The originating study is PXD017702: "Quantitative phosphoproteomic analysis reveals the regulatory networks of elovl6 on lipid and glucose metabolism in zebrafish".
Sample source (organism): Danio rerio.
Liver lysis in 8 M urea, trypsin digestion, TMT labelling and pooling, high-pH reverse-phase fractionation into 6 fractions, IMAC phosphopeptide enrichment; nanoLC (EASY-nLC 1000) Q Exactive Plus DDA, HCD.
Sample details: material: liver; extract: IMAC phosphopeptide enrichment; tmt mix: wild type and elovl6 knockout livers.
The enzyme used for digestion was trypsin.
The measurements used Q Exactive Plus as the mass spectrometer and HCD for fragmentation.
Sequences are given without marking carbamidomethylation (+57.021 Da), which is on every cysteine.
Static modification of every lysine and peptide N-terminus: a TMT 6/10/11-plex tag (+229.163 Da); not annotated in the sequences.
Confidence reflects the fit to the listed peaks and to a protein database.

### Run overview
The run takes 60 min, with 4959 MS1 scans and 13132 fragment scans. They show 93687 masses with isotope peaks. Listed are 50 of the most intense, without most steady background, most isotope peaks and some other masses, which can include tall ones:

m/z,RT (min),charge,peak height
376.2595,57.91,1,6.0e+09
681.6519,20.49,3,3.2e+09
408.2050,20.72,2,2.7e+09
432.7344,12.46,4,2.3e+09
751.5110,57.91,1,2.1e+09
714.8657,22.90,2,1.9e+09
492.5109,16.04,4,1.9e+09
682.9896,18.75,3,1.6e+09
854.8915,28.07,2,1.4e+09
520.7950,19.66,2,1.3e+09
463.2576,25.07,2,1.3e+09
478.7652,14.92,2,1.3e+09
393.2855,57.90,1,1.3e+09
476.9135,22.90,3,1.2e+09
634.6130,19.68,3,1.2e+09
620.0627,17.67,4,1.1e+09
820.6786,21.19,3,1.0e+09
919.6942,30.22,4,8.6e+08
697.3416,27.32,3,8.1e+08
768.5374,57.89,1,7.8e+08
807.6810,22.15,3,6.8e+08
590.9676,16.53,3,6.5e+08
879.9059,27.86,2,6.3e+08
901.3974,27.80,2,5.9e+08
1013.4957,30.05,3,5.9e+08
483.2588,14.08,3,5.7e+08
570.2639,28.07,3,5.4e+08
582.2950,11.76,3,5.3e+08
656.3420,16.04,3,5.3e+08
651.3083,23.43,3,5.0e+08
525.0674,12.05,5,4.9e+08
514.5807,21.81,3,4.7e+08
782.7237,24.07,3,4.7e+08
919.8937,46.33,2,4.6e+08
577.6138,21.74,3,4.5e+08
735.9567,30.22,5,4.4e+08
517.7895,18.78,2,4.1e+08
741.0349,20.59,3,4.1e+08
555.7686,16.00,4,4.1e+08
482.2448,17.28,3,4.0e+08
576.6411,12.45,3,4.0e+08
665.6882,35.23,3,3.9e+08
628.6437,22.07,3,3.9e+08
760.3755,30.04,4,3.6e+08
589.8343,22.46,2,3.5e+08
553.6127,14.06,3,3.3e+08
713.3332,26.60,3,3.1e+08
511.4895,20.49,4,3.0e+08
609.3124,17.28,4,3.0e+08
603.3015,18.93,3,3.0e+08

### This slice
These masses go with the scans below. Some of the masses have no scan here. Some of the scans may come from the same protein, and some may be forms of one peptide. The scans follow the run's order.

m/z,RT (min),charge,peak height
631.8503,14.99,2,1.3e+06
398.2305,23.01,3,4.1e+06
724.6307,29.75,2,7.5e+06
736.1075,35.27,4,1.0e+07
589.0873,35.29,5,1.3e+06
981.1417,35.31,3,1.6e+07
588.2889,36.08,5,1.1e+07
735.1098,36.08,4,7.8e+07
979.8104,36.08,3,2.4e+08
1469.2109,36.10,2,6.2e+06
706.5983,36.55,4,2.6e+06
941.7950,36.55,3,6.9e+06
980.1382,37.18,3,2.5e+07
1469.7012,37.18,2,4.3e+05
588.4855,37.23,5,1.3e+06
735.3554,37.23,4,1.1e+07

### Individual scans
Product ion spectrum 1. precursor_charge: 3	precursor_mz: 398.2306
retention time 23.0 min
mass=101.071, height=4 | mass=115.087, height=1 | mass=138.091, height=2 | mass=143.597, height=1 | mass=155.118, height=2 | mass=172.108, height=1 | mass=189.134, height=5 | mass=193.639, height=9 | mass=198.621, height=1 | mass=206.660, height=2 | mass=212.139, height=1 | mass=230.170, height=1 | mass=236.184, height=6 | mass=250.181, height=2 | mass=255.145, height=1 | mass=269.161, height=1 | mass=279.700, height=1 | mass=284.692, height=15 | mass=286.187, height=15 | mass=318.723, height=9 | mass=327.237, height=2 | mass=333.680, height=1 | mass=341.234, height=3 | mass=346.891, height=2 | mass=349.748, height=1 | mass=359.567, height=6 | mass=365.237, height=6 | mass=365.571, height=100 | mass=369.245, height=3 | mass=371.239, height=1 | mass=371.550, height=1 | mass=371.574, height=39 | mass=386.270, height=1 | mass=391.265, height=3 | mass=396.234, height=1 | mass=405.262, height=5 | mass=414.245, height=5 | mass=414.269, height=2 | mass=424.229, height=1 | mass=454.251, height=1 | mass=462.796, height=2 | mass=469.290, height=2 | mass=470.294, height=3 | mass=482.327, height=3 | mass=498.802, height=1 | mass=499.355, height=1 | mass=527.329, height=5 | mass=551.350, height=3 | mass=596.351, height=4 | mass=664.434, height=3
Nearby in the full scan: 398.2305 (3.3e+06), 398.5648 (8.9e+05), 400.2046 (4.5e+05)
Top candidate: RLS[+79.9663]APALR, probability 80%
From: Origin recognition complex subunit 2 (orc2, Q08BP8), if the peptide is right
Marked peaks: 193.64 is b1^2; 230.17 is cleaved tag; 250.18 is b2^2; 284.69 is b3-H3PO4^2; 333.68 is b3^2; 365.57 is precursor-H3PO4^3; 386.27 is b1; 482.33 is b2-NH3; 499.36 is b2; 527.33 is y5; 596.35 is y6-H3PO4

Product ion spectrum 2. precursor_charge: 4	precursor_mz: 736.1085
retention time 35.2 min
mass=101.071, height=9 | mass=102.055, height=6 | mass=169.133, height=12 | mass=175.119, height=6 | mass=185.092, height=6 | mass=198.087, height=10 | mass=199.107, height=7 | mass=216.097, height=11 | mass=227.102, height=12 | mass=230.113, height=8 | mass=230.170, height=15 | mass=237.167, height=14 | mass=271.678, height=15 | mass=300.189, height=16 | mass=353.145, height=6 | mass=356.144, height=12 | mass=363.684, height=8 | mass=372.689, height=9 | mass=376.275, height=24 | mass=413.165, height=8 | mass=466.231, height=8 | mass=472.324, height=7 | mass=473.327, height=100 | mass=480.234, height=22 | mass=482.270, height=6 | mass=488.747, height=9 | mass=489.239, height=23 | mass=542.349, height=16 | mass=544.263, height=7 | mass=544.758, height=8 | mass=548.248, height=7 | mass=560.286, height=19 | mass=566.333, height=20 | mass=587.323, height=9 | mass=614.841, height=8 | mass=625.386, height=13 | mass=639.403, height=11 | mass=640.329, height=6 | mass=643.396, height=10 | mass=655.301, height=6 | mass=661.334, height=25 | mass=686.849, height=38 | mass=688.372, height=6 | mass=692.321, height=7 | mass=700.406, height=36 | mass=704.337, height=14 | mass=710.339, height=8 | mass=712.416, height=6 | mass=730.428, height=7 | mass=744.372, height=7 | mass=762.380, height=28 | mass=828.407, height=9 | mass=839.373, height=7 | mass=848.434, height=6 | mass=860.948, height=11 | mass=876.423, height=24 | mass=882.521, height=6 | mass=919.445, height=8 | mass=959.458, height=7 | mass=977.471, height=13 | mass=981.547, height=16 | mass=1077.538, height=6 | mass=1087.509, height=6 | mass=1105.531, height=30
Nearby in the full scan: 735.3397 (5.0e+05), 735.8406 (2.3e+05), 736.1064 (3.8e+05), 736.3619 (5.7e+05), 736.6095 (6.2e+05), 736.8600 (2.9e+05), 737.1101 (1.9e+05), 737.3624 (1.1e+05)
Top candidate: NSETTNTQPEEGPSIEGLSTS[+79.9663]PK, probability 99%
From: a variant or close relative of ADP-ribosylation factor GTPase-activating protein 2 (arfgap2, A0A8M2B5S0)
Marked peaks: 101.07 is imm Q; 102.06 is imm E; 185.09 is internal PS; 198.09 is internal TN-H2O; 199.11 is internal PE-CO; 216.10 is internal TN; 227.10 is internal PE; 230.11 is internal TQ; 230.17 is cleaved tag; 237.17 is y2^2; 271.68 is y3-H3PO4^2; 356.14 is internal PEE; 376.28 is y1; 413.17 is internal PEEG; 473.33 is y2; 542.35 is y3-H3PO4; 560.29 is b3; 640.33 is y3; 643.40 is y4-H3PO4; 661.33 is b4; 730.43 is y5-H3PO4; 744.37 is b5-H2O; 762.38 is b5; 828.41 is y5; 848.43 is a6; 876.42 is b6; 959.46 is b7-H2O; 977.47 is b7; 1077.54 is a8; 1087.51 is b8-H2O; 1105.53 is b8

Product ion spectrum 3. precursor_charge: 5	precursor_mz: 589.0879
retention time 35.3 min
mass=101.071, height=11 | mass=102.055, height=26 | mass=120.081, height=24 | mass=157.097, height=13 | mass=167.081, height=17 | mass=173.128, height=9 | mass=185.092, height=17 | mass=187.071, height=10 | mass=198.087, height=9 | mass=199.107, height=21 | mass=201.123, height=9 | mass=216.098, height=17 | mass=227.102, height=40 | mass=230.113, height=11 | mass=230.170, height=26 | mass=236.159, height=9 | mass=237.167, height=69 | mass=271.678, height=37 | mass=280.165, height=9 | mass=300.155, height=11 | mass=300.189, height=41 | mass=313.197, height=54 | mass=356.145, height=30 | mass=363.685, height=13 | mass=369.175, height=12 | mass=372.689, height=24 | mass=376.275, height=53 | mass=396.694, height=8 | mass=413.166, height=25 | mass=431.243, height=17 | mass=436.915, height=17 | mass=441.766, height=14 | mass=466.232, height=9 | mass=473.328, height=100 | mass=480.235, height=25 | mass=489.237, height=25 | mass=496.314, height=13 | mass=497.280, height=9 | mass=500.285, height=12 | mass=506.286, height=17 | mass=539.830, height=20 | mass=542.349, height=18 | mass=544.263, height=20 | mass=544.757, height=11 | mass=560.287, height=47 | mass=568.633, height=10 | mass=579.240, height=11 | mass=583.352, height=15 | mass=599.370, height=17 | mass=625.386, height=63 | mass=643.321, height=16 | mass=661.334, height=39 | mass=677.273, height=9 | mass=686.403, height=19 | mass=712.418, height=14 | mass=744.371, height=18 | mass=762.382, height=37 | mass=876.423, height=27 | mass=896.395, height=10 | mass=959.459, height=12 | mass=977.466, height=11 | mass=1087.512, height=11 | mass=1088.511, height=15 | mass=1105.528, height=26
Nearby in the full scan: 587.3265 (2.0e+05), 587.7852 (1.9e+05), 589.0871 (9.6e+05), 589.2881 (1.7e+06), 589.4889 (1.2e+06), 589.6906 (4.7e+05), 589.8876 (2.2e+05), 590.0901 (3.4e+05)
The same neutral mass as scan 2, in a different charge state and at about the same time. The peaks in common include that scan's b4, b5, b6, b7, b8, y1, y2 and y2^2.
Top candidate: NSETTNTQPEEGPSIEGLSTS[+79.9663]PK, probability 90%
From: a variant or close relative of ADP-ribosylation factor GTPase-activating protein 2 (arfgap2, A0A8M2B5S0)
Marked peaks: 101.07 is imm Q; 102.06 is imm E; 230.17 is cleaved tag; 237.17 is y2^2; 271.68 is y3-H3PO4^2; 300.16 is internal IEG; 356.15 is internal PEE; 376.28 is y1; 413.17 is internal PEEG; 431.24 is b2; 473.33 is y2; 542.35 is y3-H3PO4; 560.29 is b3; 643.32 is b4-H2O; 661.33 is b4; 744.37 is b5-H2O; 762.38 is b5; 876.42 is b6; 959.46 is b7-H2O; 977.47 is b7; 1087.51 is b8-H2O; 1088.51 is b8-NH3; 1105.53 is b8

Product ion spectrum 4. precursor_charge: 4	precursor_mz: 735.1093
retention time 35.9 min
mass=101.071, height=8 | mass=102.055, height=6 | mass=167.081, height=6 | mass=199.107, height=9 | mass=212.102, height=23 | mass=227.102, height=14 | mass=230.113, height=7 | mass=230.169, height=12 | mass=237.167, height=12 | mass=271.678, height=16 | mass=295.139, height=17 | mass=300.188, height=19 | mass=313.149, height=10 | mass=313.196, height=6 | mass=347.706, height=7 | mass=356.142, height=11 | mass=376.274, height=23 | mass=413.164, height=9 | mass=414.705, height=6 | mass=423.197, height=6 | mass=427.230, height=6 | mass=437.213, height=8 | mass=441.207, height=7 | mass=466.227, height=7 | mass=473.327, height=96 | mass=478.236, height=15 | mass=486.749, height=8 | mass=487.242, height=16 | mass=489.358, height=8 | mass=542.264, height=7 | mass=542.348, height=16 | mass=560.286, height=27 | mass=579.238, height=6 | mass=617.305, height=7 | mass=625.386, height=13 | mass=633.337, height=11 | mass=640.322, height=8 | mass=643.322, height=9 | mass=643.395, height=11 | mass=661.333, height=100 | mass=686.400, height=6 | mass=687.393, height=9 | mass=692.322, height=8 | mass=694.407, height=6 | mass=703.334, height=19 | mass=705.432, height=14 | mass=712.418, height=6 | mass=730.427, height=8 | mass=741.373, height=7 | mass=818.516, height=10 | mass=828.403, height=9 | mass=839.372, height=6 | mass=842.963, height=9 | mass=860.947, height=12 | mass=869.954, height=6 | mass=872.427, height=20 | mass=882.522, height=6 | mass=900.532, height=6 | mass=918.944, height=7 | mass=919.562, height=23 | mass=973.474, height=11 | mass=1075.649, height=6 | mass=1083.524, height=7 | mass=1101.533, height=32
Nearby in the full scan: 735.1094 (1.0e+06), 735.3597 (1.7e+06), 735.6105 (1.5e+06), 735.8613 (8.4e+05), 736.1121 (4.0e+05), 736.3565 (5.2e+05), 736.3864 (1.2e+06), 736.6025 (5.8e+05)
Top candidate: NSETPNTQPEEGPSIEGLSTS[+79.9663]PK, probability 99%
From: ADP-ribosylation factor GTPase-activating protein 2 (arfgap2, A0A8M2B5S0)
Marked peaks: 101.07 is imm Q; 102.06 is imm E; 199.11 is internal TP; 212.10 is internal PN; 227.10 is internal PE; 230.11 is internal TQ; 230.17 is cleaved tag; 237.17 is y2^2; 271.68 is y3-H3PO4^2; 295.14 is internal TPN-H2O; 313.15 is internal TPN; 356.14 is internal PEE; 376.27 is y1; 413.16 is internal PEEG; 414.71 is y5^2; 441.21 is internal PNTQ; 473.33 is y2; 542.35 is y3-H3PO4; 560.29 is b3; 633.34 is a4; 640.32 is y3; 643.32 is b4-H2O; 643.40 is y4-H3PO4; 661.33 is b4; 730.43 is y5-H3PO4; 741.37 is y4; 828.40 is y5; 869.95 is y15-H3PO4^2; 872.43 is b6; 900.53 is y7-H3PO4; 918.94 is y15^2; 973.47 is b7; 1083.52 is b8-H2O; 1101.53 is b8

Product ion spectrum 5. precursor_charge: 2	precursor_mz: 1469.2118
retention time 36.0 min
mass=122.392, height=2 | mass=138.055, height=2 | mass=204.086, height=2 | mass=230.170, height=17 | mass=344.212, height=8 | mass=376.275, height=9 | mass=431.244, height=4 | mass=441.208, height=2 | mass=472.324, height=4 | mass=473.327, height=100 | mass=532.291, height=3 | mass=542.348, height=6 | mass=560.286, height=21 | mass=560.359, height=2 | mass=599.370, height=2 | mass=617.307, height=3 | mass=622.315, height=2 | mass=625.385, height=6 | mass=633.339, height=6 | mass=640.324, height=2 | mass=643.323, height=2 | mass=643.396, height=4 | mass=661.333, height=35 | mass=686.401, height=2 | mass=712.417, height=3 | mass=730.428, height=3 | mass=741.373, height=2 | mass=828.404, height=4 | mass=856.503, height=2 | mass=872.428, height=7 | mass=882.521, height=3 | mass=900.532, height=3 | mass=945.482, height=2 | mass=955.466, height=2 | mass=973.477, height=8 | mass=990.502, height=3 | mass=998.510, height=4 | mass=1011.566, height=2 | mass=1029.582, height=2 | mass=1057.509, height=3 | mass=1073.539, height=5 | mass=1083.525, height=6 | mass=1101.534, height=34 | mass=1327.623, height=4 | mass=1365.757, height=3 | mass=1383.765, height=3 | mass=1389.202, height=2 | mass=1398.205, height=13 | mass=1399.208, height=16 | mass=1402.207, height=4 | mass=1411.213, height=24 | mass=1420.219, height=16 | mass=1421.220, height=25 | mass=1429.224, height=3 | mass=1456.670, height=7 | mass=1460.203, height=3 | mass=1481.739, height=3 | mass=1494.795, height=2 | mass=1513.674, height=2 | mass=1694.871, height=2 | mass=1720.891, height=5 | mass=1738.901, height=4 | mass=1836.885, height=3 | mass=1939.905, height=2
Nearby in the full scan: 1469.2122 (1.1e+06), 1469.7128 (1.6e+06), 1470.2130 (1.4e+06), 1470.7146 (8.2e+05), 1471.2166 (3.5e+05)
The same neutral mass as scan 4, in a different charge state and at about the same time. Shared peaks include that scan's b6, b7, b8, y1, y2, y3, y4 and y5.
Top candidate: NSETPNTQPEEGPSIEGLSTS[+79.9663]PK, probability 99%
From: ADP-ribosylation factor GTPase-activating protein 2 (arfgap2, A0A8M2B5S0)
Marked peaks: 230.17 is cleaved tag; 344.21 is b1; 376.28 is y1; 431.24 is b2; 441.21 is internal PNTQ; 473.33 is y2; 532.29 is a3; 542.35 is y3-H3PO4; 560.29 is b3; 622.32 is y3-H2O; 633.34 is a4; 640.32 is y3; 643.32 is b4-H2O; 643.40 is y4-H3PO4; 661.33 is b4; 730.43 is y5-H3PO4; 741.37 is y4; 828.40 is y5; 872.43 is b6; 900.53 is y7-H3PO4; 945.48 is a7; 955.47 is b7-H2O; 973.48 is b7; 998.51 is y7; 1029.58 is y8-H3PO4; 1073.54 is a8; 1083.53 is b8-H2O; 1101.53 is b8; 1327.62 is b10; 1383.77 is y12-H3PO4; 1420.22 is precursor-H3PO4^2; 1456.67 is b11; 1460.20 is precursor-H2O^2; 1481.74 is y12; 1738.90 is y15-H3PO4; 1836.89 is y15; 1939.91 is b16

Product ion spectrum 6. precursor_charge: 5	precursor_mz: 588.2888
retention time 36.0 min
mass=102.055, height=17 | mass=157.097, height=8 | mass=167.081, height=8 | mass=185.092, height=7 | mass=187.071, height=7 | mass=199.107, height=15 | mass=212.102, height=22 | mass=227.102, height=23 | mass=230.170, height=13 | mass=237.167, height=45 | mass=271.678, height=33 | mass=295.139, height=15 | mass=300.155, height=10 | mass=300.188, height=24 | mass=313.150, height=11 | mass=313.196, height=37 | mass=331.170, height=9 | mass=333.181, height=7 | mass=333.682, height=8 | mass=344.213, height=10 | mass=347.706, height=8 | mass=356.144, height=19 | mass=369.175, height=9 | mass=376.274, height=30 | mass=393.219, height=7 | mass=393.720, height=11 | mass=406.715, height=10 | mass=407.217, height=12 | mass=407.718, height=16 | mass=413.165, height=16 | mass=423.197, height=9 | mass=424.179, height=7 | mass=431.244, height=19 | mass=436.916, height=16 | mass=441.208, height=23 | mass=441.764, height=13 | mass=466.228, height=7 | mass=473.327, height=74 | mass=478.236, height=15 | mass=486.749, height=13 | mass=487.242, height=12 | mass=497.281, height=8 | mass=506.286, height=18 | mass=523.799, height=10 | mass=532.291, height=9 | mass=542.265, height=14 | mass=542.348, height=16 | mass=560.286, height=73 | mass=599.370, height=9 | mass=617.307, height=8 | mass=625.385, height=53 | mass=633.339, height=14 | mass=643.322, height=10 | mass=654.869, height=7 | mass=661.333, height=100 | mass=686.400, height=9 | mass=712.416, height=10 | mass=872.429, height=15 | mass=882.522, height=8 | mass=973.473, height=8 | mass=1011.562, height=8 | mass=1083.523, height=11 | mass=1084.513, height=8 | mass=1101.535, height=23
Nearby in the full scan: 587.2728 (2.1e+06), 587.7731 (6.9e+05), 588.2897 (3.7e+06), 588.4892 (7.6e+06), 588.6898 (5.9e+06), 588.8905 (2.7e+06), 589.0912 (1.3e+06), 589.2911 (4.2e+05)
Same neutral mass as scan 4, at another charge and at about the same time. The peaks in common include scan 4's b3, b4, b6, b7, b8, y1, y2 and y2^2.
Top candidate: NSETPNTQPEEGPSIEGLSTS[+79.9663]PK, probability 90%
From: ADP-ribosylation factor GTPase-activating protein 2 (arfgap2, A0A8M2B5S0)
Marked peaks: 102.06 is imm E; 157.10 is internal PS-CO; 167.08 is internal PS-H2O; 185.09 is internal PS; 187.07 is internal EG; 199.11 is internal TP; 212.10 is internal PN; 227.10 is internal PE; 230.17 is cleaved tag; 237.17 is y2^2; 271.68 is y3-H3PO4^2; 295.14 is internal TPN-H2O; 300.16 is internal IEG; 313.15 is internal TPN; 344.21 is b1; 356.14 is internal PEE; 376.27 is y1; 413.17 is internal PEEG; 431.24 is b2; 441.21 is internal PNTQ; 473.33 is y2; 532.29 is a3; 542.35 is y3-H3PO4; 560.29 is b3; 633.34 is a4; 643.32 is b4-H2O; 661.33 is b4; 872.43 is b6; 973.47 is b7; 1083.52 is b8-H2O; 1084.51 is b8-NH3; 1101.54 is b8

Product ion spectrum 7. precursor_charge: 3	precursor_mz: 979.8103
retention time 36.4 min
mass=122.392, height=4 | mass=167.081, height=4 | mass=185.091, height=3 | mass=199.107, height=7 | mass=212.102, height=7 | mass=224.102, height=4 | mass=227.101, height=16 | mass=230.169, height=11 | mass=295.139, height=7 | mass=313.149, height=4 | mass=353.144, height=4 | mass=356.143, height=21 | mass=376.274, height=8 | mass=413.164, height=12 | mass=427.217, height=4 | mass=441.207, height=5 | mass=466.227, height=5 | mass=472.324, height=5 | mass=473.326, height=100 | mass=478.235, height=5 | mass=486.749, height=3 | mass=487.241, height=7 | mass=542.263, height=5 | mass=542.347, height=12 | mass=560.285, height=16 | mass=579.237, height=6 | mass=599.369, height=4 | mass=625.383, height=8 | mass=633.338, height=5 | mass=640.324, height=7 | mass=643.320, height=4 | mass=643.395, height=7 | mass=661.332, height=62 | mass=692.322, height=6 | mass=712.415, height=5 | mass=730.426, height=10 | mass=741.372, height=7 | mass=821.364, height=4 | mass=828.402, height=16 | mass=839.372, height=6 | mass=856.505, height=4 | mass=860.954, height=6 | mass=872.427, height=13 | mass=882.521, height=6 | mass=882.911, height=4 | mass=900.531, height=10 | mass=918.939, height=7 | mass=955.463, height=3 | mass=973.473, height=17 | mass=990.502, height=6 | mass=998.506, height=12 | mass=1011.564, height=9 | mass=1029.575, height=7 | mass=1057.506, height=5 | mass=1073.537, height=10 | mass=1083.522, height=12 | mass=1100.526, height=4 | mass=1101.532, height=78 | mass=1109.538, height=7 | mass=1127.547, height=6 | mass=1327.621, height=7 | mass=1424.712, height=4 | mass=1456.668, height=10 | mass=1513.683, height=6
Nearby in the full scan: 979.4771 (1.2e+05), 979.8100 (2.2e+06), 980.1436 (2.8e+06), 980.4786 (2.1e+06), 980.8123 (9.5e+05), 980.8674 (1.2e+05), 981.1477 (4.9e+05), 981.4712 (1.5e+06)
Same neutral mass as scan 5, in a different charge state and at about the same time. The peaks in common include that scan's b10, b11, y1, y2, y3, y4, y5 and y7.
Top candidate: NSETPNTQPEEGPSIEGLSTS[+79.9663]PK, probability 99%
From: ADP-ribosylation factor GTPase-activating protein 2 (arfgap2, A0A8M2B5S0)
Marked peaks: 167.08 is internal PS-H2O; 185.09 is internal PS; 199.11 is internal TP; 212.10 is internal PN; 227.10 is internal PE; 230.17 is cleaved tag; 295.14 is internal TPN-H2O; 313.15 is internal TPN; 356.14 is internal PEE; 376.27 is y1; 413.16 is internal PEEG; 427.22 is internal PSIE; 441.21 is internal PNTQ; 473.33 is y2; 542.35 is y3-H3PO4; 560.29 is b3; 633.34 is a4; 640.32 is y3; 643.32 is b4-H2O; 643.40 is y4-H3PO4; 661.33 is b4; 730.43 is y5-H3PO4; 741.37 is y4; 828.40 is y5; 872.43 is b6; 900.53 is y7-H3PO4; 918.94 is y15^2; 955.46 is b7-H2O; 973.47 is b7; 998.51 is y7; 1029.58 is y8-H3PO4; 1073.54 is a8; 1083.52 is b8-H2O; 1101.53 is b8; 1109.54 is y8-H2O; 1127.55 is y8; 1327.62 is b10; 1424.71 is y11; 1456.67 is b11; 1513.68 is b12

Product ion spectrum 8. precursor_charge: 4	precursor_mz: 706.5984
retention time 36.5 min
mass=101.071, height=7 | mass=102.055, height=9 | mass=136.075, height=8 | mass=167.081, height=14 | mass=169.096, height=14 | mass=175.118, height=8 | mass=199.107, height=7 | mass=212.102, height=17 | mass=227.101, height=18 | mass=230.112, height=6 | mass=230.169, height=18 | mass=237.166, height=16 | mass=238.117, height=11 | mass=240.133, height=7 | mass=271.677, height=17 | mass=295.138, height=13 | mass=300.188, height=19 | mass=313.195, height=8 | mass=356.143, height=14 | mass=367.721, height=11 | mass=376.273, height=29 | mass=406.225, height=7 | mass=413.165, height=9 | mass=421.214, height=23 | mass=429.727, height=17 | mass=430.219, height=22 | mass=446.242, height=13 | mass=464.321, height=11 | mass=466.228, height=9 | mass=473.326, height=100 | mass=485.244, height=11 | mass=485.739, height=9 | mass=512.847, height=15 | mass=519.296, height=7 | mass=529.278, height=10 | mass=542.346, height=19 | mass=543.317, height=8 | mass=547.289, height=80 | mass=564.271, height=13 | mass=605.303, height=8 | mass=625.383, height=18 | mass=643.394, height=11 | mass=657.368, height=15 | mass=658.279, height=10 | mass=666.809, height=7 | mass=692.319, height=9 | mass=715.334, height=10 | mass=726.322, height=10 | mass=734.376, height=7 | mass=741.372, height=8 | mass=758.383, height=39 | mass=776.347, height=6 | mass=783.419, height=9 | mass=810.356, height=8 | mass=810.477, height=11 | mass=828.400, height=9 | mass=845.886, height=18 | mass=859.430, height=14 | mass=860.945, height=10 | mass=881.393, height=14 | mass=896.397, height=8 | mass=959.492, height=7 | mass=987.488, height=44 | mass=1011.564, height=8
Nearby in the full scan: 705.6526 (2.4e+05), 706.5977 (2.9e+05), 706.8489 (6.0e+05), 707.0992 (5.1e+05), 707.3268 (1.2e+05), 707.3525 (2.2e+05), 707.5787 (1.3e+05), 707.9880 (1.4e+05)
Relative to scan 6, the neutral mass is about 114.04 Da lighter. Shared peaks include that scan's y1, y2 and y2^2. Moved by the same mass: that scan's b3 to 446.24 (b2 here), b4 to 547.29 (b3 here), b6 to 758.38 (b5 here), b7 to 859.43 (b6 here), b8 to 987.49 (b7 here).
Top candidate: SETPNTQPEEGPSIEGLSTS[+79.9663]PK, probability 99%
From: ADP-ribosylation factor GTPase-activating protein 2 (arfgap2, A0A8M2B5S0)
Marked peaks: 101.07 is imm Q; 102.06 is imm E; 199.11 is internal TP; 212.10 is internal PN; 227.10 is internal PE; 230.11 is internal TQ; 230.17 is cleaved tag; 237.17 is y2^2; 271.68 is y3-H3PO4^2; 356.14 is internal PEE; 376.27 is y1; 413.17 is internal PEEG; 446.24 is b2; 473.33 is y2; 519.30 is a3; 529.28 is b3-H2O; 542.35 is y3-H3PO4; 547.29 is b3; 643.39 is y4-H3PO4; 741.37 is y4; 758.38 is b5; 828.40 is y5; 859.43 is b6; 959.49 is a7; 987.49 is b7

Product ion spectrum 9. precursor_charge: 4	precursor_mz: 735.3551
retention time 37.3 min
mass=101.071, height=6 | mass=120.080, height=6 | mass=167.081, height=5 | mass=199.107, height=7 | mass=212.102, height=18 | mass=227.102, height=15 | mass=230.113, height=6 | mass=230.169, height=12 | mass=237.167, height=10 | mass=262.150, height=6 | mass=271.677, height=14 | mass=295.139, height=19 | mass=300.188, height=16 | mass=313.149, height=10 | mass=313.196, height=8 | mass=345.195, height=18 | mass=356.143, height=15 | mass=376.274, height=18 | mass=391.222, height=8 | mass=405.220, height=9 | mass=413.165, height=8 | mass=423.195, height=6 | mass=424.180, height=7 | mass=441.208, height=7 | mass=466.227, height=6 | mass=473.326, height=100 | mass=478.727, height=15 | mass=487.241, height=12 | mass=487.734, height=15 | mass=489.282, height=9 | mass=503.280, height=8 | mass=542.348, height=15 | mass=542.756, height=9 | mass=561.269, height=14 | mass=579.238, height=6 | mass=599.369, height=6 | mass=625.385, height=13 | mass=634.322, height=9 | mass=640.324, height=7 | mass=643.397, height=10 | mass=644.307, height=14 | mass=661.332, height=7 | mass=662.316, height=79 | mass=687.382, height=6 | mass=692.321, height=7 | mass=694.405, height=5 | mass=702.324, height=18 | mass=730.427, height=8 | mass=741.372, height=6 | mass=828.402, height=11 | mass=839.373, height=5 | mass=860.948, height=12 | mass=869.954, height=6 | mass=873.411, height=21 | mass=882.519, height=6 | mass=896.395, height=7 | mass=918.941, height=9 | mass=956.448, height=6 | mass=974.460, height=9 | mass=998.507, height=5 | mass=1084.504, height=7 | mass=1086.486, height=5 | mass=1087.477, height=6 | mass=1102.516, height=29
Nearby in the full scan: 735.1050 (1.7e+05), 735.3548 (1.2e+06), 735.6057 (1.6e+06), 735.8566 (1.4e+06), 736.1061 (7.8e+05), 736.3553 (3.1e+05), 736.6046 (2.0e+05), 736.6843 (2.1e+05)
Relative to scan 7, this peptide measures about 0.98 Da heavier. The peaks in common include scan 7's y1, y2, y3, y4, y5, y7 and y15^2. Moved by the same mass: scan 7's b3 to 561.27, b4 to 662.32, b6 to 873.41, b7 to 974.46, b8 to 1102.52.
Top candidate: N[+0.9840]SETPNTQPEEGPSIEGLSTS[+79.9663]PK, probability 90%
From: ADP-ribosylation factor GTPase-activating protein 2 (arfgap2, A0A8M2B5S0)
Marked peaks: 101.07 is imm Q; 199.11 is internal TP; 212.10 is internal PN; 227.10 is internal PE; 230.11 is internal TQ; 230.17 is cleaved tag; 237.17 is y2^2; 271.68 is y3-H3PO4^2; 295.14 is internal TPN-H2O; 313.15 is internal TPN; 345.20 is b1; 356.14 is internal PEE; 376.27 is y1; 413.17 is internal PEEG; 441.21 is internal PNTQ; 473.33 is y2; 542.35 is y3-H3PO4; 561.27 is b3; 634.32 is a4; 640.32 is y3; 643.40 is y4-H3PO4; 644.31 is b4-H2O; 662.32 is b4; 730.43 is y5-H3PO4; 741.37 is y4; 828.40 is y5; 869.95 is y15-H3PO4^2; 873.41 is b6; 918.94 is y15^2; 956.45 is b7-H2O; 974.46 is b7; 998.51 is y7; 1084.50 is b8-H2O; 1102.52 is b8

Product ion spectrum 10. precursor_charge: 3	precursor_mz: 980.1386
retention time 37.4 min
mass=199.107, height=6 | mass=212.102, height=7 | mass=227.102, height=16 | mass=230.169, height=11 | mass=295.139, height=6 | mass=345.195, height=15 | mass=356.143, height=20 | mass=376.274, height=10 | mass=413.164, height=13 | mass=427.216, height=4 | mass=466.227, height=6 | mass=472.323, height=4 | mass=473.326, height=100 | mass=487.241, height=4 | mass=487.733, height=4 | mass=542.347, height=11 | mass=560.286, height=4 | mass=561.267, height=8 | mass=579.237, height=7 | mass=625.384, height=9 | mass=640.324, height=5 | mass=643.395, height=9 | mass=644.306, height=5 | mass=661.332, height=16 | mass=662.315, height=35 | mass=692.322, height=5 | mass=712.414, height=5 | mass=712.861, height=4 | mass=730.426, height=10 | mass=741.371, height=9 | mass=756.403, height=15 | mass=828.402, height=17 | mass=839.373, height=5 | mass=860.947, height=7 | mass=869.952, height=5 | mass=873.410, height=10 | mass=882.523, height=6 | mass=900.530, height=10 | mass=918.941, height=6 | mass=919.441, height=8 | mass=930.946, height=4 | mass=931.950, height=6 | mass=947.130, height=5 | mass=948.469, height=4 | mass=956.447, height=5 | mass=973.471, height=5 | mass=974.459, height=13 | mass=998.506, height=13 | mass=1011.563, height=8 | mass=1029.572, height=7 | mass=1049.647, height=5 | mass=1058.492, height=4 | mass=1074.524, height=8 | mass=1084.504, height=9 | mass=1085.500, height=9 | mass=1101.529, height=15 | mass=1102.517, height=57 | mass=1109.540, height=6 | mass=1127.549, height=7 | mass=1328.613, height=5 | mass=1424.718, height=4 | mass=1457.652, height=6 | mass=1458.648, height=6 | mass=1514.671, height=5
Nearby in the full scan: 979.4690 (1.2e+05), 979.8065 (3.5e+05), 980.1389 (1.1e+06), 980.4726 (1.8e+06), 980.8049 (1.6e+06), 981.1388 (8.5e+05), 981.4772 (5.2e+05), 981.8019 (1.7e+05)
The same neutral mass as scan 9, in a different charge state and at about the same time. Shared peaks include scan 9's b8, y1, y2, y3, y4, y5, y7 and y15^2.
Top candidate: N[+0.9840]SETPNTQPEEGPSIEGLSTS[+79.9663]PK, probability 90%
From: ADP-ribosylation factor GTPase-activating protein 2 (arfgap2, A0A8M2B5S0)
Marked peaks: 199.11 is internal TP; 212.10 is internal PN; 227.10 is internal PE; 230.17 is cleaved tag; 345.20 is b1; 356.14 is internal PEE; 376.27 is y1; 413.16 is internal PEEG; 427.22 is internal PSIE; 473.33 is y2; 542.35 is y3-H3PO4; 561.27 is b3; 640.32 is y3; 643.40 is y4-H3PO4; 644.31 is b4-H2O; 662.32 is b4; 712.86 is y11^2; 730.43 is y5-H3PO4; 741.37 is y4; 828.40 is y5; 869.95 is y15-H3PO4^2; 873.41 is b6; 900.53 is y7-H3PO4; 918.94 is y15^2; 919.44 is y15^2 M+1; 956.45 is b7-H2O; 974.46 is b7; 998.51 is y7; 1029.57 is y8-H3PO4; 1074.52 is a8; 1084.50 is b8-H2O; 1085.50 is b8-H2O M+1; 1102.52 is b8; 1109.54 is y8-H2O; 1127.55 is y8; 1328.61 is b10; 1424.72 is y11; 1457.65 is b11; 1458.65 is b11 M+1; 1514.67 is b12

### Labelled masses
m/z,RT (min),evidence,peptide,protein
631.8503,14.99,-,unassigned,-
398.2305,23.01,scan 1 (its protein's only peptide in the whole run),RLS[+79.9663]APALR (uncertain),"orc2, if the peptide is right (rests on one peptide)"
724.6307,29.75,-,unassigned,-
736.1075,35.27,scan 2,NSETTNTQPEEGPSIEGLSTS[+79.9663]PK,a variant or close relative of arfgap2
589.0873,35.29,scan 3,NSETTNTQPEEGPSIEGLSTS[+79.9663]PK,a variant or close relative of arfgap2
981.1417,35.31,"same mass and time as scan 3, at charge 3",NSETTNTQPEEGPSIEGLSTS[+79.9663]PK,a variant or close relative of arfgap2
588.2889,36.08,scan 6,NSETPNTQPEEGPSIEGLSTS[+79.9663]PK,arfgap2
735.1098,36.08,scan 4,NSETPNTQPEEGPSIEGLSTS[+79.9663]PK,arfgap2
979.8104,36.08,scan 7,NSETPNTQPEEGPSIEGLSTS[+79.9663]PK,arfgap2
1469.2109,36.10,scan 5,NSETPNTQPEEGPSIEGLSTS[+79.9663]PK,arfgap2
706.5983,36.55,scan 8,SETPNTQPEEGPSIEGLSTS[+79.9663]PK,arfgap2
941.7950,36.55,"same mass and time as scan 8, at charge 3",SETPNTQPEEGPSIEGLSTS[+79.9663]PK,arfgap2
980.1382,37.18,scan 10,N[+0.9840]SETPNTQPEEGPSIEGLSTS[+79.9663]PK,arfgap2
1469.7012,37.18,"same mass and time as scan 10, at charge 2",N[+0.9840]SETPNTQPEEGPSIEGLSTS[+79.9663]PK,arfgap2
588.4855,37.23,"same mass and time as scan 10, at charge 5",N[+0.9840]SETPNTQPEEGPSIEGLSTS[+79.9663]PK,arfgap2
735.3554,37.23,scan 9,N[+0.9840]SETPNTQPEEGPSIEGLSTS[+79.9663]PK,arfgap2

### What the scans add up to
- Scans 2, 3, 4, 5, 6, 7, 8, 9 and 10: 3 peptides of ADP-ribosylation factor GTPase-activating protein 2 (arfgap2, A0A8M2B5S0) or of its close relatives.